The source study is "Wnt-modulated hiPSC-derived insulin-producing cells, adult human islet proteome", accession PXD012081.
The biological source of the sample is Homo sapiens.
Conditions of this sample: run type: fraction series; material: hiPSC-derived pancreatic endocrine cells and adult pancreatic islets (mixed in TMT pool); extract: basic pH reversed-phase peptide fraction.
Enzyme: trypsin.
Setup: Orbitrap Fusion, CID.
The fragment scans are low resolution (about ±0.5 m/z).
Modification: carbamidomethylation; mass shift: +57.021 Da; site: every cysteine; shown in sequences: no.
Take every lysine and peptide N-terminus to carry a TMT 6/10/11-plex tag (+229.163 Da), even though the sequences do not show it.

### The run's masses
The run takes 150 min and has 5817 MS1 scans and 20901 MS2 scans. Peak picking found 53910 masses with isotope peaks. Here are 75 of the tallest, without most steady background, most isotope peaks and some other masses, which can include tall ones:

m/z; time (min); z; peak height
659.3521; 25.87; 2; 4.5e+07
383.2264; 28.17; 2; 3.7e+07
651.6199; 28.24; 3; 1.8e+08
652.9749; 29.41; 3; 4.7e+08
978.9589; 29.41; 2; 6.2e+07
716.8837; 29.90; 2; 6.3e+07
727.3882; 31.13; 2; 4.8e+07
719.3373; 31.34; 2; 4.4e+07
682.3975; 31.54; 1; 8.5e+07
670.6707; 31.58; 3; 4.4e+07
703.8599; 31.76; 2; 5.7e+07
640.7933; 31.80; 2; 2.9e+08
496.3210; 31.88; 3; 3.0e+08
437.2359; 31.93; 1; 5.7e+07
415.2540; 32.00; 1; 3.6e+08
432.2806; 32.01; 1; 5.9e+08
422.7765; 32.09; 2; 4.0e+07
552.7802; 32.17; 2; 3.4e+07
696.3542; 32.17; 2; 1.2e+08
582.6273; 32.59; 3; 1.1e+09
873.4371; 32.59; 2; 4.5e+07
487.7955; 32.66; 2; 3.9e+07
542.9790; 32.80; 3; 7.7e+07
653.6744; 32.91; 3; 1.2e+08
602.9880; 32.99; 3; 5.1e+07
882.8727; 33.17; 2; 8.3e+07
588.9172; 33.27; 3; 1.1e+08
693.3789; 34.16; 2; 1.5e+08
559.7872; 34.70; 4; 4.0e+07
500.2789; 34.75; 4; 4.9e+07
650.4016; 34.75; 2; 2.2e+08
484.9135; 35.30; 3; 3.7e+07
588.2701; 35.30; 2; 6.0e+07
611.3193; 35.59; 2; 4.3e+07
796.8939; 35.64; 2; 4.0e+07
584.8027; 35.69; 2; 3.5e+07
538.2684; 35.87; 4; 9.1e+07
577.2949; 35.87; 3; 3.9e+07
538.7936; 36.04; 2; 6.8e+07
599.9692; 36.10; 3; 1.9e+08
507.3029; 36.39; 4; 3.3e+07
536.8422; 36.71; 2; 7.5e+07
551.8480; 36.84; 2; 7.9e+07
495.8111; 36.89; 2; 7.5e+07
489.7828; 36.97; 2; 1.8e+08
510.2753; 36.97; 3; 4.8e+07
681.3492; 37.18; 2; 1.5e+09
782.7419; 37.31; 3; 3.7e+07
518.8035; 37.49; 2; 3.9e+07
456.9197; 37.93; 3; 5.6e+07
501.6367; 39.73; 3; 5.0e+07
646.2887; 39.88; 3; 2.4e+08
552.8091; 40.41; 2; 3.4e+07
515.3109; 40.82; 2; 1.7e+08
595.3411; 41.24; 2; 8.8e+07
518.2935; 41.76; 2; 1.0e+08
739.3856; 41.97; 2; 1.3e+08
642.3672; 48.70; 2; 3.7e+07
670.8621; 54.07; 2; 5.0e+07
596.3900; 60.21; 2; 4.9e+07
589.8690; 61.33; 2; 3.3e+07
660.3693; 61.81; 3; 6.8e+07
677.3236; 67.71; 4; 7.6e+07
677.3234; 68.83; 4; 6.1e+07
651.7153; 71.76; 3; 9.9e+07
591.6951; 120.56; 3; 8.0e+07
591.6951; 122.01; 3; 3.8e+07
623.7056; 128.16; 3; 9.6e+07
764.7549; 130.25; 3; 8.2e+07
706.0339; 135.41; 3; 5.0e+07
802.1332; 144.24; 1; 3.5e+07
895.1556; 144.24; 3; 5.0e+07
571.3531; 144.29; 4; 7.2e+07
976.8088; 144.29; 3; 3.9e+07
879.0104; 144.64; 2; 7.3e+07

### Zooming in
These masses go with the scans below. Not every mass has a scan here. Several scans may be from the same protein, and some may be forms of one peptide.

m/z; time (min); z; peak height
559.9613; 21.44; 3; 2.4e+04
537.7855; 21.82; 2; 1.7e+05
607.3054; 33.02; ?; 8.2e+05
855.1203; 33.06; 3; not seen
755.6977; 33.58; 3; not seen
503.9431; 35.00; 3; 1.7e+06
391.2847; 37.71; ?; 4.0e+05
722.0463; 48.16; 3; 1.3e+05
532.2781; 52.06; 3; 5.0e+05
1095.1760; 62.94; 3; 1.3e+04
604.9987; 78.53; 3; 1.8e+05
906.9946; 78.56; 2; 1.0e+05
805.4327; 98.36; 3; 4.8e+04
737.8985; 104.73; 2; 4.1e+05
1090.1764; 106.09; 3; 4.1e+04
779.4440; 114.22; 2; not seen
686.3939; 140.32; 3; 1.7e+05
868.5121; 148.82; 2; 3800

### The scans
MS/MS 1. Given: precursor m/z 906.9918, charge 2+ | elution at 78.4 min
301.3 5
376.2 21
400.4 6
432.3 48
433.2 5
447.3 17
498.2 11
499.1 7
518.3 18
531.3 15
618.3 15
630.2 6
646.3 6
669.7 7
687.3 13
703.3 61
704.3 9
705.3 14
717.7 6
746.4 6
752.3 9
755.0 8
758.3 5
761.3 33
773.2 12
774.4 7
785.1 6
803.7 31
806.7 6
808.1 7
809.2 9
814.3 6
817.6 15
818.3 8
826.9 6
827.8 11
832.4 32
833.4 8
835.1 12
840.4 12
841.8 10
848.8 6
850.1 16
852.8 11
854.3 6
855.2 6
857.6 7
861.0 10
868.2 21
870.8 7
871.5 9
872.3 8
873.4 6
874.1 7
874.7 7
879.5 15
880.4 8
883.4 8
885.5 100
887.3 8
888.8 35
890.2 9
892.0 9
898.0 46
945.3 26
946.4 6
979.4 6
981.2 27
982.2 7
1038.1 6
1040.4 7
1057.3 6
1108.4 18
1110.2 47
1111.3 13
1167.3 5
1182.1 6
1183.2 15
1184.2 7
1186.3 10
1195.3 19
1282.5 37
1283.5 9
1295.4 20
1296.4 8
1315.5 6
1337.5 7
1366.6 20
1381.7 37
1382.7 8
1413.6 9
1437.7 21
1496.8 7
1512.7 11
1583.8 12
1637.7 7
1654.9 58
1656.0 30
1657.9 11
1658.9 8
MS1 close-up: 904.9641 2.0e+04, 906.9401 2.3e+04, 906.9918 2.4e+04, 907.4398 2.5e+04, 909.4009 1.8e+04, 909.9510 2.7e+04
Proposed sequence: SDVSSYLEGQAAK
Probability: 0.99
From: Pro-glucagon (GCG, P01275)
Assignments: 376.2 y1, 432.3 b2, 433.2 b2 isotope, 447.3 y2, 518.3 y3, 531.3 b3, 618.3 b4, 646.3 y4, 687.3 b5-H2O, 703.3 y5, 704.3 y5 isotope, 705.3 b5, 814.3 y6-H2O, 832.4 y6, 833.4 y6 isotope, 868.2 b6, 898.0 p-H2O^2+, 945.3 y7, 946.4 y7 isotope, 981.2 b7, 982.2 b7 isotope, 1108.4 y8, 1110.2 b8, 1111.3 b8 isotope, 1167.3 b9, 1195.3 y9, 1282.5 y10, 1283.5 y10 isotope, 1295.4 b10, 1296.4 b10 isotope, 1366.6 b11, 1381.7 y11, 1382.7 y11 isotope, 1437.7 b12, 1496.8 y12

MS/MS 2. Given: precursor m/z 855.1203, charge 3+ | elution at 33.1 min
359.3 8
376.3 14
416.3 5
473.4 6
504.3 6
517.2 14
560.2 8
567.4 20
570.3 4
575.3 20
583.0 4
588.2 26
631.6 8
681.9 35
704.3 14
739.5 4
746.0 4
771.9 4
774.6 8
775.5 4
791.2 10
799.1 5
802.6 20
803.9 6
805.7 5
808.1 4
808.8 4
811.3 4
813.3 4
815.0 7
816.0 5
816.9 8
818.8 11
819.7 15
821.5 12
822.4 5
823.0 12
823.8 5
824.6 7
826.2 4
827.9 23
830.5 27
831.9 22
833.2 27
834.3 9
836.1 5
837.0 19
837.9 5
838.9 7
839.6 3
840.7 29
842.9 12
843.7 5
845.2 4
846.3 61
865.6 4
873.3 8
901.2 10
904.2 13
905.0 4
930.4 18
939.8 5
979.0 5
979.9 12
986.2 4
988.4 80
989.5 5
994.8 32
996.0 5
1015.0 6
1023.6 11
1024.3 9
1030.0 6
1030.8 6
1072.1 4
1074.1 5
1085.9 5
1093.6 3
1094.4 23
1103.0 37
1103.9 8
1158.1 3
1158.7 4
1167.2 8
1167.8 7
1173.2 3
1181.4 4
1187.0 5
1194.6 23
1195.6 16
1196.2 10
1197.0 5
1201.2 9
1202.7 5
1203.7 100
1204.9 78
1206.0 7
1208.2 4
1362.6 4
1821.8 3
Proposed sequence: EGTAPSENGETKAEEAQK
Probability: 0.99
From: High mobility group nucleosome-binding domain-containing protein 3 (HMGN3, Q15651)
Assignments: 376.3 y1, 504.3 y2, 517.2 b3, 560.2 a4, 570.3 b4-H2O, 575.3 y3, 588.2 b4, 631.6 y7^2+, 681.9 y8^2+, 704.3 y4, 821.5 b12-H2O^2+, 823.0 y11-H2O^2+, 830.5 b12^2+, 831.9 y11^2+, 873.3 a7, 930.4 b14^2+, 979.9 y14-NH3^2+ or y14-H2O^2+, 988.4 y14^2+, 994.8 b15^2+, 1015.0 y15-H2O^2+, 1024.3 y15^2+, 1103.0 y17^2+, 1362.6 y8

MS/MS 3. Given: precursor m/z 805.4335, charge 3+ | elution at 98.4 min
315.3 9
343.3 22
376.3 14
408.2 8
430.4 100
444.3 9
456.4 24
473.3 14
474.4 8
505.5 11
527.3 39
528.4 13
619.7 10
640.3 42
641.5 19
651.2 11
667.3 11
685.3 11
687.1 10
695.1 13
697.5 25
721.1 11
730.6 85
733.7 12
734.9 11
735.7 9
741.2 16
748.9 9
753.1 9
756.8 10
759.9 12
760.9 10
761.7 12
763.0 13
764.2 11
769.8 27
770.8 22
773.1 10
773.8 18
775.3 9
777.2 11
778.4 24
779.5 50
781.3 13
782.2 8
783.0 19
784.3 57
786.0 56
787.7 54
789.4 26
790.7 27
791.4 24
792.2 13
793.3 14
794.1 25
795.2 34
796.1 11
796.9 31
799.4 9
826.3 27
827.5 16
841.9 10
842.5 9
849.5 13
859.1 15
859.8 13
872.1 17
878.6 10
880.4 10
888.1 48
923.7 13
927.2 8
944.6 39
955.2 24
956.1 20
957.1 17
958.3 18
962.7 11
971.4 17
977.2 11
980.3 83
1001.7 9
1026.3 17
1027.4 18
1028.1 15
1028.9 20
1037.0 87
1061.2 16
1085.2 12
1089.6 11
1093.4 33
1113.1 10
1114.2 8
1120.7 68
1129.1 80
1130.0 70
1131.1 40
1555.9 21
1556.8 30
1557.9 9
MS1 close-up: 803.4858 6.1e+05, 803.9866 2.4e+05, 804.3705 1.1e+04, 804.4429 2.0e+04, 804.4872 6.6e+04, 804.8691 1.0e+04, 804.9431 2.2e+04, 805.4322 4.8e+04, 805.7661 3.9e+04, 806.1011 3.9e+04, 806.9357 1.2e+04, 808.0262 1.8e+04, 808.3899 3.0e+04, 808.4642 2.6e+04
Proposed sequence: LIAIGEEASAQQDTANELRR
Probability: 0.99
From: Myb/SANT-like DNA-binding domain-containing protein 7 (MSANTD7, A0A1W2PQ72)
Assignments: 343.3 b1, 430.4 y7^2+, 444.3 y3, 456.4 b2, 527.3 b3, 528.4 b3 isotope, 640.3 b4, 641.5 b4 isotope, 651.2 y11^2+, 687.1 y5, 695.1 y12^2+, 697.5 b5, 730.6 y13^2+, 778.4 b13^2+, 795.2 y14^2+, 799.4 p-H2O^3+, 826.3 b6, 827.5 b6 isotope, 888.1 y16^2+, 944.6 y17^2+, 980.3 y18^2+, 1026.3 b8, 1037.0 y19^2+, 1120.7 b19^2+, 1555.9 b13

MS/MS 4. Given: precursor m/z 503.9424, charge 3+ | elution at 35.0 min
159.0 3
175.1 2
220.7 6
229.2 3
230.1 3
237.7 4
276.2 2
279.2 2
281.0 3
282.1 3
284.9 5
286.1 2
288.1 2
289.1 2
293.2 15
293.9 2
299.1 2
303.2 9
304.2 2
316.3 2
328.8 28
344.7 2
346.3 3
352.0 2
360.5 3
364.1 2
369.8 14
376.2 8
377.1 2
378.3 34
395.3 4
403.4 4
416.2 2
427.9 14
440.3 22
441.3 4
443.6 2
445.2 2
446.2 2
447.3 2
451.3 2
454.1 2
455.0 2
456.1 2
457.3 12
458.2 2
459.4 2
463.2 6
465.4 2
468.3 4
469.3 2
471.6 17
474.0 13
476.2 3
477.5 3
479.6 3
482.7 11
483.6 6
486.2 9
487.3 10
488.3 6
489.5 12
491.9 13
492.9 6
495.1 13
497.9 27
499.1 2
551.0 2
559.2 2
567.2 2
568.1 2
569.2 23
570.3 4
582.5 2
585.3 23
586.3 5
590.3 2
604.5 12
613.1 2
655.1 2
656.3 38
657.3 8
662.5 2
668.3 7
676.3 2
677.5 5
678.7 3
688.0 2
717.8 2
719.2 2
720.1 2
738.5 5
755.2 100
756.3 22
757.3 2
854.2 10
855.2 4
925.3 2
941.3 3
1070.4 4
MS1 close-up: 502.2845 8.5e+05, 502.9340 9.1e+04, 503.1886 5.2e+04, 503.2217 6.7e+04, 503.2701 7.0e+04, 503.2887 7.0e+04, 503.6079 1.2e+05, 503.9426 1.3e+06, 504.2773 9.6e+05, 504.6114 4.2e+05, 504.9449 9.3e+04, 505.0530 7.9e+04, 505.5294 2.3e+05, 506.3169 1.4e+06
Proposed sequence: VQQAVWEHQR
Probability: 0.99
From: Arylsulfatase L (ARSL, P51690)
Assignments: 159.0 imm(W), 293.2 b3^2+, 303.2 y2, 378.3 y5^2+ or b5^2+, 427.9 y6^2+, 440.3 y3 or b2-NH3, 457.3 b2, 458.2 b2 isotope, 463.2 y7^2+, 471.6 b6^2+, 497.9 p-H2O^3+, 569.2 y4, 570.3 y4 isotope, 585.3 b3, 586.3 b3 isotope, 604.5 b8^2+, 656.3 b4, 657.3 b4 isotope, 668.3 b9^2+, 755.2 y5, 756.3 y5 isotope, 854.2 y6, 855.2 y6 isotope, 1070.4 b7

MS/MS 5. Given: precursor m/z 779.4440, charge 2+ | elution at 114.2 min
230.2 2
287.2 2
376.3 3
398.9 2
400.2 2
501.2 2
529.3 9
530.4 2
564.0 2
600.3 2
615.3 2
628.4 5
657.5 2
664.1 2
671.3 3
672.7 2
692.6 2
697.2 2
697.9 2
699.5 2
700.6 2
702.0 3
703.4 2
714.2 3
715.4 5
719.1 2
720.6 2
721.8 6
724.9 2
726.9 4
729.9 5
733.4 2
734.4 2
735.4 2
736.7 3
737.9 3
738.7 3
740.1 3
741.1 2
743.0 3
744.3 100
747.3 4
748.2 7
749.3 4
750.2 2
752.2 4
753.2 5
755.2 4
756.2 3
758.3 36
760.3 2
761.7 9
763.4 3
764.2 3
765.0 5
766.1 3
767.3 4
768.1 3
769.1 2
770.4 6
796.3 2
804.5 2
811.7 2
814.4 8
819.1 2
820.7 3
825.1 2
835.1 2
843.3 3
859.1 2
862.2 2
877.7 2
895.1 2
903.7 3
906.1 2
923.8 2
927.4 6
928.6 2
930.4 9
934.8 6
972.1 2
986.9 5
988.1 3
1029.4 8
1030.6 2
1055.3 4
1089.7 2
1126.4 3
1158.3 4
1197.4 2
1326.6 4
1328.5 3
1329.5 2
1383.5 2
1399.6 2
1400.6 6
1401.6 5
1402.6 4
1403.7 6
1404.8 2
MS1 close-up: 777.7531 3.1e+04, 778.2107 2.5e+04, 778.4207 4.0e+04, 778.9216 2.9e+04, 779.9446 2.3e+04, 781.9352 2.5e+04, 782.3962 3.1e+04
Proposed sequence: GLEVSVLQAAEGR
Probability: 0.99
From: Transcription factor LBX1 (LBX1, P52954)
Assignments: 400.2 b2, 529.3 b3, 530.4 b3 isotope, 628.4 b4, 715.4 b5, 744.3 y7, 814.4 b6, 843.3 y8, 927.4 b7, 930.4 y9, 1029.4 y10, 1326.6 b11

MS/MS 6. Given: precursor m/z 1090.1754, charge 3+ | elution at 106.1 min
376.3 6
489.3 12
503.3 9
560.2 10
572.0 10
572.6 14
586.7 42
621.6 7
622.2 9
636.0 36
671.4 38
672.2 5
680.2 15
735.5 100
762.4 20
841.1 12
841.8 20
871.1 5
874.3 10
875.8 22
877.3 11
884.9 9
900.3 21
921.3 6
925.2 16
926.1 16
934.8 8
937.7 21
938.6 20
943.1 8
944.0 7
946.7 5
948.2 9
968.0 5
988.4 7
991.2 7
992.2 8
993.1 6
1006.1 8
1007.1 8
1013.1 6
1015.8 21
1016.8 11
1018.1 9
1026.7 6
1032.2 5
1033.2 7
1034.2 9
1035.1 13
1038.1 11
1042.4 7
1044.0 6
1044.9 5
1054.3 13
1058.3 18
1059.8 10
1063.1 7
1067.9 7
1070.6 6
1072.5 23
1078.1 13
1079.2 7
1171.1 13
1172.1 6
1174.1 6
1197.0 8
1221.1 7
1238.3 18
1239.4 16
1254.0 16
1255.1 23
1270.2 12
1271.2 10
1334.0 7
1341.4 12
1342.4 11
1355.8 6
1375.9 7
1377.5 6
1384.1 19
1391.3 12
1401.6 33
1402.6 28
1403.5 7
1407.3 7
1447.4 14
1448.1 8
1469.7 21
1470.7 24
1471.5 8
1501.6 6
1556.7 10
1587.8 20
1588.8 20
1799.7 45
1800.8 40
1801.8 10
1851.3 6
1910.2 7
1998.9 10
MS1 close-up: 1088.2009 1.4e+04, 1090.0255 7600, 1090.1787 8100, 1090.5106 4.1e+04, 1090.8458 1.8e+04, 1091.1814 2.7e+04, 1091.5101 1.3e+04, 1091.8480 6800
Proposed sequence: CIGPGCCHVAQPDSVYCSNDCILK
Probability: 0.99
From: Death-inducer obliterator 1 (DIDO1, Q9BTC0)
Assignments: 376.3 y1, 489.3 y2, 503.3 b2, 560.2 b3, 586.7 b8^2+, 636.0 b9^2+, 671.4 b10^2+, 735.5 b11^2+, 762.4 y4, 841.8 b13^2+, 874.3 b6, 875.8 b14-H2O^2+, 884.9 b14^2+, 900.3 y13^2+, 934.8 b15^2+, 1007.1 b16-H2O^2+, 1015.8 b16^2+, 1197.0 b19^2+, 1254.0 b20^2+, 1334.0 b21^2+, 1401.6 y9, 1402.6 y9 isotope, 1447.4 b23^2+, 1469.7 b11, 1470.7 b11 isotope, 1587.8 y11, 1588.8 y11 isotope, 1799.7 y13, 1800.8 y13 isotope, 1998.9 y15

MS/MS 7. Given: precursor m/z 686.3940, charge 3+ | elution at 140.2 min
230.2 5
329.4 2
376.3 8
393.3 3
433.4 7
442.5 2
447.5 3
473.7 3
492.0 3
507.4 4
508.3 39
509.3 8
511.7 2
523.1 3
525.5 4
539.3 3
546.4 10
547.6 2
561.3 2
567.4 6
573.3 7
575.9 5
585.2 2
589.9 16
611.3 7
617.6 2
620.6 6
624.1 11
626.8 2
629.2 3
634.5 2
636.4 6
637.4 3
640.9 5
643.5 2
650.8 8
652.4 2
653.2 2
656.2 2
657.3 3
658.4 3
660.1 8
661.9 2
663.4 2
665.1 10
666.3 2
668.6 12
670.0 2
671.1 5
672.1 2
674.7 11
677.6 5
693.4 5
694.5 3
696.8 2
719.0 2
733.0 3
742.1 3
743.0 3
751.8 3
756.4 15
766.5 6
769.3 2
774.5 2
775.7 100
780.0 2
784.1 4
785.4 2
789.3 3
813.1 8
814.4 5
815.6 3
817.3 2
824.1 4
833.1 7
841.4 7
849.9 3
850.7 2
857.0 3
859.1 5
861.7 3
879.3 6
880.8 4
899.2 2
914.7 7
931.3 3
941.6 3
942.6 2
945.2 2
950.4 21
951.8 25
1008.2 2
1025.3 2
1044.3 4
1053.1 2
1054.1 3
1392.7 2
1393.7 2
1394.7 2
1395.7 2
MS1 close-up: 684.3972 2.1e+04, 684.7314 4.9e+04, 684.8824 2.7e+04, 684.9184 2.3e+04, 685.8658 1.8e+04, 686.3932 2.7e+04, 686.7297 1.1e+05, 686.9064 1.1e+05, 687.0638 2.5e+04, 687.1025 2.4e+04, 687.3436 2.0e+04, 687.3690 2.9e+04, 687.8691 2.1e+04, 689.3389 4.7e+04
Proposed sequence: YDPSKEWFLGK
Probability: 0.99
From: Beta-1,3-glucosyltransferase (B3GLCT, Q6Y288)
Assignments: 376.3 y1, 393.3 b1, 433.4 y2, 508.3 b2, 509.3 b2 isotope, 525.5 b5^2+, 546.4 y3, 547.6 y3 isotope, 589.9 b6^2+, 674.7 y7-H2O^2+ or b7-NH3^2+, 756.4 b8^2+, 775.7 y9^2+, 813.1 b9^2+

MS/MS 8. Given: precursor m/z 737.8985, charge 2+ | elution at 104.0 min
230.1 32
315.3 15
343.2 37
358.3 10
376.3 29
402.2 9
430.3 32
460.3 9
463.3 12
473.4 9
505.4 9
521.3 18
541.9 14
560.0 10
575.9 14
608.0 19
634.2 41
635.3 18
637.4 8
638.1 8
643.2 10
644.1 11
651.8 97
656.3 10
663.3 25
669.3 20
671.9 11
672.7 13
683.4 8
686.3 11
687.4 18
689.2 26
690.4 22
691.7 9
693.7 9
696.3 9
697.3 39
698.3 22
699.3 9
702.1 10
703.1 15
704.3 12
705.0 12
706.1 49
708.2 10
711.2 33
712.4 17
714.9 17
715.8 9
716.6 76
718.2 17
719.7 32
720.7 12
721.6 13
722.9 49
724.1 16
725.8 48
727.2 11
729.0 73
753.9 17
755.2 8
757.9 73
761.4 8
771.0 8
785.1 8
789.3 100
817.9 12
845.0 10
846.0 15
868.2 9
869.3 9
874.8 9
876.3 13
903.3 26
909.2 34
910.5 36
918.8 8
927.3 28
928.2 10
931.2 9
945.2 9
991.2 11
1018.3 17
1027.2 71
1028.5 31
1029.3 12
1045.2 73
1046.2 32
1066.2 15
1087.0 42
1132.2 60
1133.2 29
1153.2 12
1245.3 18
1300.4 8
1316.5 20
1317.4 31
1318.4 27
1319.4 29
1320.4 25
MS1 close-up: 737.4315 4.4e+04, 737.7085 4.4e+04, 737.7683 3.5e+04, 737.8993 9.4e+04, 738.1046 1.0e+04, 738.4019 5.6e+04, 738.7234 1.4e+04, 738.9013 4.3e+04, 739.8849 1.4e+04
Proposed sequence: LSPYVNYSFR
Probability: 0.99
From: Neuronal cell adhesion molecule (NRCAM, Q92823)
Assignments: 315.3 a1, 343.2 b1, 402.2 a2, 430.3 b2, 686.3 y5, 729.0 p-H2O^2+, 761.4 a5, 785.1 y6, 789.3 b5, 903.3 b6, 1045.2 y8, 1046.2 y8 isotope, 1132.2 y9, 1133.2 y9 isotope, 1300.4 b9

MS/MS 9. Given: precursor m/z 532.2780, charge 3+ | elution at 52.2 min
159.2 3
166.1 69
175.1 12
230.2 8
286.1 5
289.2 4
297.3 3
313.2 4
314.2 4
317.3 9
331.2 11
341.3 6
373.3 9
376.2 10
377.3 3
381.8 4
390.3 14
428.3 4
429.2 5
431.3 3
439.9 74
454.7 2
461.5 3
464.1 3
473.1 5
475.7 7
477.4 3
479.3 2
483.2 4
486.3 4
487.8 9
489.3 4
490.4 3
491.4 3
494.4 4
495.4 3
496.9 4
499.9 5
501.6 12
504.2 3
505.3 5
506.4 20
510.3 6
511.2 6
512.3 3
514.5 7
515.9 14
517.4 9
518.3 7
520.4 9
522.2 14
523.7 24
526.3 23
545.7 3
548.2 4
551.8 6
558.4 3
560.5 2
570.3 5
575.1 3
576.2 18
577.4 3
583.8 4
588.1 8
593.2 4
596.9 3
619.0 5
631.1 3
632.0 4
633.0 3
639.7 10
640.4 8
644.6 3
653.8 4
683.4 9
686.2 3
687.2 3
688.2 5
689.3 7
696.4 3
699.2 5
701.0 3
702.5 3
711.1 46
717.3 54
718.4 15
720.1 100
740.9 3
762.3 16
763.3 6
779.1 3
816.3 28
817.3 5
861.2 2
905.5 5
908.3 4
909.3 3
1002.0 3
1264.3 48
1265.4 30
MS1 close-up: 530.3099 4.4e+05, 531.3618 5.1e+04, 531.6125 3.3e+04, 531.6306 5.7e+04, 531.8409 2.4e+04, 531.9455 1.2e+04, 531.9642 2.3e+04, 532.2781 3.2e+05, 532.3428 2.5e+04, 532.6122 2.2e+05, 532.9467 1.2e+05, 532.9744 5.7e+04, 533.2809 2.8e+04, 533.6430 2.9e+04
Proposed sequence: SPSSEVWFDRR
Probability: 0.99
From: Serine/threonine-protein kinase mTOR (MTOR, P42345)
Assignments: 166.1 y2^2+, 175.1 y1, 289.2 a1, 317.3 b1, 331.2 y2, 390.3 y5^2+, 439.9 y6^2+, 483.2 b3-H2O, 501.6 b7^2+, 504.2 y7^2+, 526.3 p-H2O^3+, 570.3 b4-H2O, 576.2 y4-NH3, 577.4 y4-NH3 isotope, 593.2 y4, 639.7 y10^2+, 711.1 b10^2+, 717.3 b5, 718.4 b5 isotope, 762.3 y5-NH3, 763.3 y5-NH3 isotope, 816.3 b6, 817.3 b6 isotope, 1264.3 b9, 1265.4 b9 isotope

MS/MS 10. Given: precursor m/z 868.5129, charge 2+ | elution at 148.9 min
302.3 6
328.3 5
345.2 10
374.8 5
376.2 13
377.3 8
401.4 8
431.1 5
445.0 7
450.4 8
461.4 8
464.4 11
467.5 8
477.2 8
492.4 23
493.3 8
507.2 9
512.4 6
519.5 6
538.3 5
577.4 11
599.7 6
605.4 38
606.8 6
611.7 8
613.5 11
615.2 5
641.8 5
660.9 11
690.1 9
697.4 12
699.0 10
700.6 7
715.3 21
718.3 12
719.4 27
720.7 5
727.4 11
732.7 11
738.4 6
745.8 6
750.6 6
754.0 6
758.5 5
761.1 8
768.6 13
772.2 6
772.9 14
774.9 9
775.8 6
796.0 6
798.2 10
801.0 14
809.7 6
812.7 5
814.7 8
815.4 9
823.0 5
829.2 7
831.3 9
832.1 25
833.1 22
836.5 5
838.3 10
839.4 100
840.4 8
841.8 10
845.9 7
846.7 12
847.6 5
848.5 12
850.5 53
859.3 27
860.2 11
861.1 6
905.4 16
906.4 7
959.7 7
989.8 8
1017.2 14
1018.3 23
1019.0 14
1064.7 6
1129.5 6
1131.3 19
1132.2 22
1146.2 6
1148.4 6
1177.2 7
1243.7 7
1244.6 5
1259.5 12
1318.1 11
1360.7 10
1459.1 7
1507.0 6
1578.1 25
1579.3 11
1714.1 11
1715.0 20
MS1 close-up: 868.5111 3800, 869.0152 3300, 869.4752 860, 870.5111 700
Proposed sequence: DFINWLIQTK
Probability: 0.99
From: Pro-glucagon (GCG, P01275)
Assignments: 345.2 b1, 376.2 y1, 477.2 y2, 492.4 b2, 493.3 b2 isotope, 577.4 a3, 605.4 y3 or b3, 718.3 y4, 719.4 b4, 831.3 y5, 859.3 p-H2O^2+, 905.4 b5, 906.4 b5 isotope, 1259.5 b8, 1360.7 b9

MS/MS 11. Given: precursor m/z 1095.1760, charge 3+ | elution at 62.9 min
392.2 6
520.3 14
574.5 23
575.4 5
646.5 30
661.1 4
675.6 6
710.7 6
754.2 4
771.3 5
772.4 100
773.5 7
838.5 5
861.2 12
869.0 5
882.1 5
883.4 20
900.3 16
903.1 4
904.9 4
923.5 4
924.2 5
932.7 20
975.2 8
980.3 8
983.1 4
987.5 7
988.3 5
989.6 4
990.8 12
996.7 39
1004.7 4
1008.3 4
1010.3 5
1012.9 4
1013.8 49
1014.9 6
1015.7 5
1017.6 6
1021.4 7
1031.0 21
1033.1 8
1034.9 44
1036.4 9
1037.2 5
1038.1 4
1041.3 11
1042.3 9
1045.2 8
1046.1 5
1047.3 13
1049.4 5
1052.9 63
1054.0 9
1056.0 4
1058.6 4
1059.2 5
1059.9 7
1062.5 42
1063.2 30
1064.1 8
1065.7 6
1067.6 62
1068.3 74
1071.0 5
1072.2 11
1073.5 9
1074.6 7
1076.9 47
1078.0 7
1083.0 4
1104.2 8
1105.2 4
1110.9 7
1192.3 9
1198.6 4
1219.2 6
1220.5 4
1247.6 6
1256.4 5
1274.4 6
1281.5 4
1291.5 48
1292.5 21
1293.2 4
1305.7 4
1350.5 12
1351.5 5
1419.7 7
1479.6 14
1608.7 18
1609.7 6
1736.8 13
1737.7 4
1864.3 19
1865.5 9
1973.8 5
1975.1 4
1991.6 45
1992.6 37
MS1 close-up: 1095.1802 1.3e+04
Proposed sequence: GSGTEEANEDMEEQQQPMYQPTPTK
Probability: 0.99
From: Large neutral amino acids transporter small subunit 2 (SLC7A8, Q9UHI5)
Assignments: 574.5 y3, 575.4 y3 isotope, 646.5 y9^2+, 661.1 b5, 772.4 y5, 773.5 y5 isotope, 838.5 y12^2+, 861.2 b7, 883.4 y6-NH3, 900.3 y6, 932.7 b15^2+, 975.2 b8, 996.7 b16^2+, 1036.4 b17-H2O^2+, 1063.2 y7, 1064.1 y7 isotope, 1104.2 b9, 1105.2 b9 isotope, 1110.9 b18^2+, 1192.3 b19^2+, 1219.2 b10, 1256.4 b20^2+, 1291.5 y9, 1292.5 y9 isotope, 1350.5 b11, 1351.5 b11 isotope, 1419.7 y10, 1479.6 b12, 1608.7 b13, 1609.7 b13 isotope

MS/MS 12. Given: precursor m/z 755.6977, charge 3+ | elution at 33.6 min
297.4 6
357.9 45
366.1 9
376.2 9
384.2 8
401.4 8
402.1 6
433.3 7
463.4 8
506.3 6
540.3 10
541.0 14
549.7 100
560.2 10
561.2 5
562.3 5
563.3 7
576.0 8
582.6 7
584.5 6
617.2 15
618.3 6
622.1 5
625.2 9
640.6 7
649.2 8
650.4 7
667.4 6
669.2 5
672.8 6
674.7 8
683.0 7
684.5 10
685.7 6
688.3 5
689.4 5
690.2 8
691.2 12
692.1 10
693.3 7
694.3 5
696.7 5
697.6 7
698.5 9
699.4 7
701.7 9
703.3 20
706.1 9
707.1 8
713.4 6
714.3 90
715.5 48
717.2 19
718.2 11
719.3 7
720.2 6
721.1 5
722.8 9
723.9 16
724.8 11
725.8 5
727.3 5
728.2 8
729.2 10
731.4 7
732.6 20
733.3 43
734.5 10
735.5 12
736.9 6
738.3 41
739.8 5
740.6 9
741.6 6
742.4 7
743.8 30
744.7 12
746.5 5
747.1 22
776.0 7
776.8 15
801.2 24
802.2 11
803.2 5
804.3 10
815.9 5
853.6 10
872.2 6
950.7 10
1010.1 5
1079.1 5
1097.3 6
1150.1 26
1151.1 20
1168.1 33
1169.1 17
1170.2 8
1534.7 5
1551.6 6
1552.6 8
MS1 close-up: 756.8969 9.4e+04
Proposed sequence: SQGS[+79.9663]PEDSAPQASPGPSK
Probability: 0.85
Not ruled out: none of these (prob. 0.15)
From: GEM-interacting protein (GMIP, Q9P107)
Assignments: 357.9 y5^2+, 376.2 y1, 401.4 y6^2+, 549.7 y9^2+, 560.2 y3, 617.2 y4, 618.3 y4 isotope, 669.2 b4, 714.3 y5, 715.5 y5 isotope, 723.9 b12-H2O^2+, 727.3 b13-H3PO4^2+, 732.6 b12^2+, 738.3 a5, 776.8 b13^2+, 801.2 y6, 802.2 y6 isotope, 804.3 b15-H3PO4^2+, 853.6 b15^2+, 1097.3 b8, 1551.6 b13

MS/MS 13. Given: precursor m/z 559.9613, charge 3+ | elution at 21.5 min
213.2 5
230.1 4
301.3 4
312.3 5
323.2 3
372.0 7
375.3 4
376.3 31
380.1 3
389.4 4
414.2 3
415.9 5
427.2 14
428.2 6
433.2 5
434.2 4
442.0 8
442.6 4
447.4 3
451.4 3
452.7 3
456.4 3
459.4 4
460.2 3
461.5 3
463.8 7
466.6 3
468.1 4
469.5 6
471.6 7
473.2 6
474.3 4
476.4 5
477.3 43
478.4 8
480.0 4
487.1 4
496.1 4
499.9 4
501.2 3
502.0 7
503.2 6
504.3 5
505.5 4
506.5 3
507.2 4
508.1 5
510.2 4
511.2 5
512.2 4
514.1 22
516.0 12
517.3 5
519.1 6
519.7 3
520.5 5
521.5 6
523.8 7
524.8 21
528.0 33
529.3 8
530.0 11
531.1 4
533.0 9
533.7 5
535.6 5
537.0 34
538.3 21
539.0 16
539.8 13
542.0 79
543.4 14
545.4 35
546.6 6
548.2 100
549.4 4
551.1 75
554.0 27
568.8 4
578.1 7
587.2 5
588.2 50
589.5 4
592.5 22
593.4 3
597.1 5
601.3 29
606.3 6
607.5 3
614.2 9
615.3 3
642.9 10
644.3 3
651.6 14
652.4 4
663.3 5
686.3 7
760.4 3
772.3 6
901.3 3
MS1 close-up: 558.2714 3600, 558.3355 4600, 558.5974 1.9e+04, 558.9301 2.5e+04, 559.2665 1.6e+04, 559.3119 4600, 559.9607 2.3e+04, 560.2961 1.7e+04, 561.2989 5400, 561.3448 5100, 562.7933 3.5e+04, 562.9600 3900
Against scan 2, the neutral mass is about 885.48 Da lighter. Recurring here: scan 2's b4 and y1. Shifted by that mass: that scan's y8 to 477.3 (y2 here).
Proposed sequence: EGTAPSENGETK
Probability: 0.99
From: High mobility group nucleosome-binding domain-containing protein 3 (HMGN3, Q15651)
Assignments: 376.3 y1, 477.3 y2, 478.4 y2 isotope, 528.0 b9-H2O^2+, 537.0 b9^2+, 554.0 p-H2O^3+, 588.2 b4, 592.5 b10-H2O^2+, 601.3 b10^2+, 606.3 y3, 642.9 b11-H2O^2+, 651.6 y11-H2O^2+ or b11^2+, 663.3 y4

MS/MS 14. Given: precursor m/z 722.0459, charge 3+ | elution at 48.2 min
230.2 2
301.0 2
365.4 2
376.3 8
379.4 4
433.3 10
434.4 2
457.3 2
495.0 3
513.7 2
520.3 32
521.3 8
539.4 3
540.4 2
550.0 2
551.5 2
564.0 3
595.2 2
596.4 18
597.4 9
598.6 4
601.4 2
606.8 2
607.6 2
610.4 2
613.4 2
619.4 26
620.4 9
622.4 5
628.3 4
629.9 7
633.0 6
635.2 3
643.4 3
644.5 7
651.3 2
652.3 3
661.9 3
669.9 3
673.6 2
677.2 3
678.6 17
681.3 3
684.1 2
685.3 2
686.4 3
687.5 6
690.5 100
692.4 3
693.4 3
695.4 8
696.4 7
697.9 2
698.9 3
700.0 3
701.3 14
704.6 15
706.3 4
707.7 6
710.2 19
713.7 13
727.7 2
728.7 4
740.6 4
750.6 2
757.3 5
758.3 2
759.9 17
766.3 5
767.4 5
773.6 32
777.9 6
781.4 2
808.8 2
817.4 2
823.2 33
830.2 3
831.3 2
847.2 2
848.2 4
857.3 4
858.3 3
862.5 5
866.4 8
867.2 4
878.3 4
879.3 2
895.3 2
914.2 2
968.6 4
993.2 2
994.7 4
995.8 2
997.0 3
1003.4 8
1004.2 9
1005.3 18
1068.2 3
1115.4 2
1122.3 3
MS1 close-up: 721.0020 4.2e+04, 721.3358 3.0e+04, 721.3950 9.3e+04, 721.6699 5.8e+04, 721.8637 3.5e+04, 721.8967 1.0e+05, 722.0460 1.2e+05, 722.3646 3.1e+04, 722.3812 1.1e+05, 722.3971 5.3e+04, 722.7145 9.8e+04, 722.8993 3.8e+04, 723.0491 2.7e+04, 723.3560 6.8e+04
Proposed sequence: LREEPGGGTCCVVSGK
Probability: 0.99
From: Membrane-associated guanylate kinase, WW and PDZ domain-containing protein 3 (MAGI3, Q5TCQ9)
Assignments: 376.3 y1, 433.3 y2, 434.4 y2 isotope, 520.3 y3, 521.3 y3 isotope, 619.4 y4, 620.4 y4 isotope, 628.3 b3, 704.6 y12^2+, 759.9 y13-H2O^2+, 773.6 b12^2+, 823.2 b13^2+, 968.6 b7

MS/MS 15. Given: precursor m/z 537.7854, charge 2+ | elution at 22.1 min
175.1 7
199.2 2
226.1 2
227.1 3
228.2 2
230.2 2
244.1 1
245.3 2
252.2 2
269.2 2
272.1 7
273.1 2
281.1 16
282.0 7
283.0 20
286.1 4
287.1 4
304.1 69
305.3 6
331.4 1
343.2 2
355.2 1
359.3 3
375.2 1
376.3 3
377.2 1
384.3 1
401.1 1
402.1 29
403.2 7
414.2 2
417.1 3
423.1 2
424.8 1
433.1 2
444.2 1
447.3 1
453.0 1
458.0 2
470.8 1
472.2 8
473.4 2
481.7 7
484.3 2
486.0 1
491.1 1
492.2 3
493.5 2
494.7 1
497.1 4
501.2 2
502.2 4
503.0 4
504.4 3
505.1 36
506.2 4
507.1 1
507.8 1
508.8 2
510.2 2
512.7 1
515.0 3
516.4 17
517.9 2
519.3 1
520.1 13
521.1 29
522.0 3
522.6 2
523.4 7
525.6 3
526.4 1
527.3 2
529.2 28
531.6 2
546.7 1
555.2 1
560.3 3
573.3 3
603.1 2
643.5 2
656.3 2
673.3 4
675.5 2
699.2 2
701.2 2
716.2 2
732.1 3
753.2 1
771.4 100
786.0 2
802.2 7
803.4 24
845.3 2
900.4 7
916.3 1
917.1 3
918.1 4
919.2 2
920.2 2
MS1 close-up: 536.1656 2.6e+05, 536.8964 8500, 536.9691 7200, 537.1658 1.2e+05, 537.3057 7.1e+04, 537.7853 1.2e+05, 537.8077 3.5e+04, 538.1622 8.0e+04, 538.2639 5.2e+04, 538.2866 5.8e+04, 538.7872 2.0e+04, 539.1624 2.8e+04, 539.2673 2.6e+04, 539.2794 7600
Proposed sequence: ELPSDER
Probability: 0.95
From: Neuronal cell adhesion molecule (NRCAM, Q92823)
Assignments: 175.1 y1, 286.1 y2-H2O, 304.1 y2, 402.1 y3-NH3, 403.2 y3-NH3 isotope, 472.2 b2, 473.4 b2 isotope, 771.4 b5, 900.4 b6

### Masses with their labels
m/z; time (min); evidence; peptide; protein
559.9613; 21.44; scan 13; EGTAPSENGETK; HMGN3
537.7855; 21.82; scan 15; ELPSDER; NRCAM
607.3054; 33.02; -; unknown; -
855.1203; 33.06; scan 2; EGTAPSENGETKAEEAQK; HMGN3
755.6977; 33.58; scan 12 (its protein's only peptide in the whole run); SQGS[+79.9663]PEDSAPQASPGPSK; GMIP (rests on one peptide)
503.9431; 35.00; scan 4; VQQAVWEHQR; ARSL
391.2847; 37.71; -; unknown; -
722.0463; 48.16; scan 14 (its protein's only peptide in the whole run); LREEPGGGTCCVVSGK; MAGI3 (rests on one peptide)
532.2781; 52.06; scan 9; SPSSEVWFDRR; MTOR
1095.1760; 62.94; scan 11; GSGTEEANEDMEEQQQPMYQPTPTK; SLC7A8
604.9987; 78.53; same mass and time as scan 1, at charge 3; SDVSSYLEGQAAK; GCG
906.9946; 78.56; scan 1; SDVSSYLEGQAAK; GCG
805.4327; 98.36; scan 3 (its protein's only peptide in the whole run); LIAIGEEASAQQDTANELRR; MSANTD7 (rests on one peptide)
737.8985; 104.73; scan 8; LSPYVNYSFR; NRCAM
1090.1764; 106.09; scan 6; CIGPGCCHVAQPDSVYCSNDCILK; DIDO1
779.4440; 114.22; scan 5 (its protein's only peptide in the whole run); GLEVSVLQAAEGR; LBX1 (rests on one peptide)
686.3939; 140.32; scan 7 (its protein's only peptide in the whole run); YDPSKEWFLGK; B3GLCT (rests on one peptide)
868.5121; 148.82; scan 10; DFINWLIQTK; GCG

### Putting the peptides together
- Scans 1 and 10: 2 peptides of Pro-glucagon (GCG, P01275). These scans cover residues 105-117 and 166-175 of its 180 residues.
- Scans 2 and 13: 2 peptides of High mobility group nucleosome-binding domain-containing protein 3 (HMGN3, Q15651). These scans cover residues 73-90 of its 99 residues.
- Scans 8 and 15: 2 peptides of Neuronal cell adhesion molecule (NRCAM, Q92823). These scans cover residues 587-593 and 711-720 of its 1304 residues.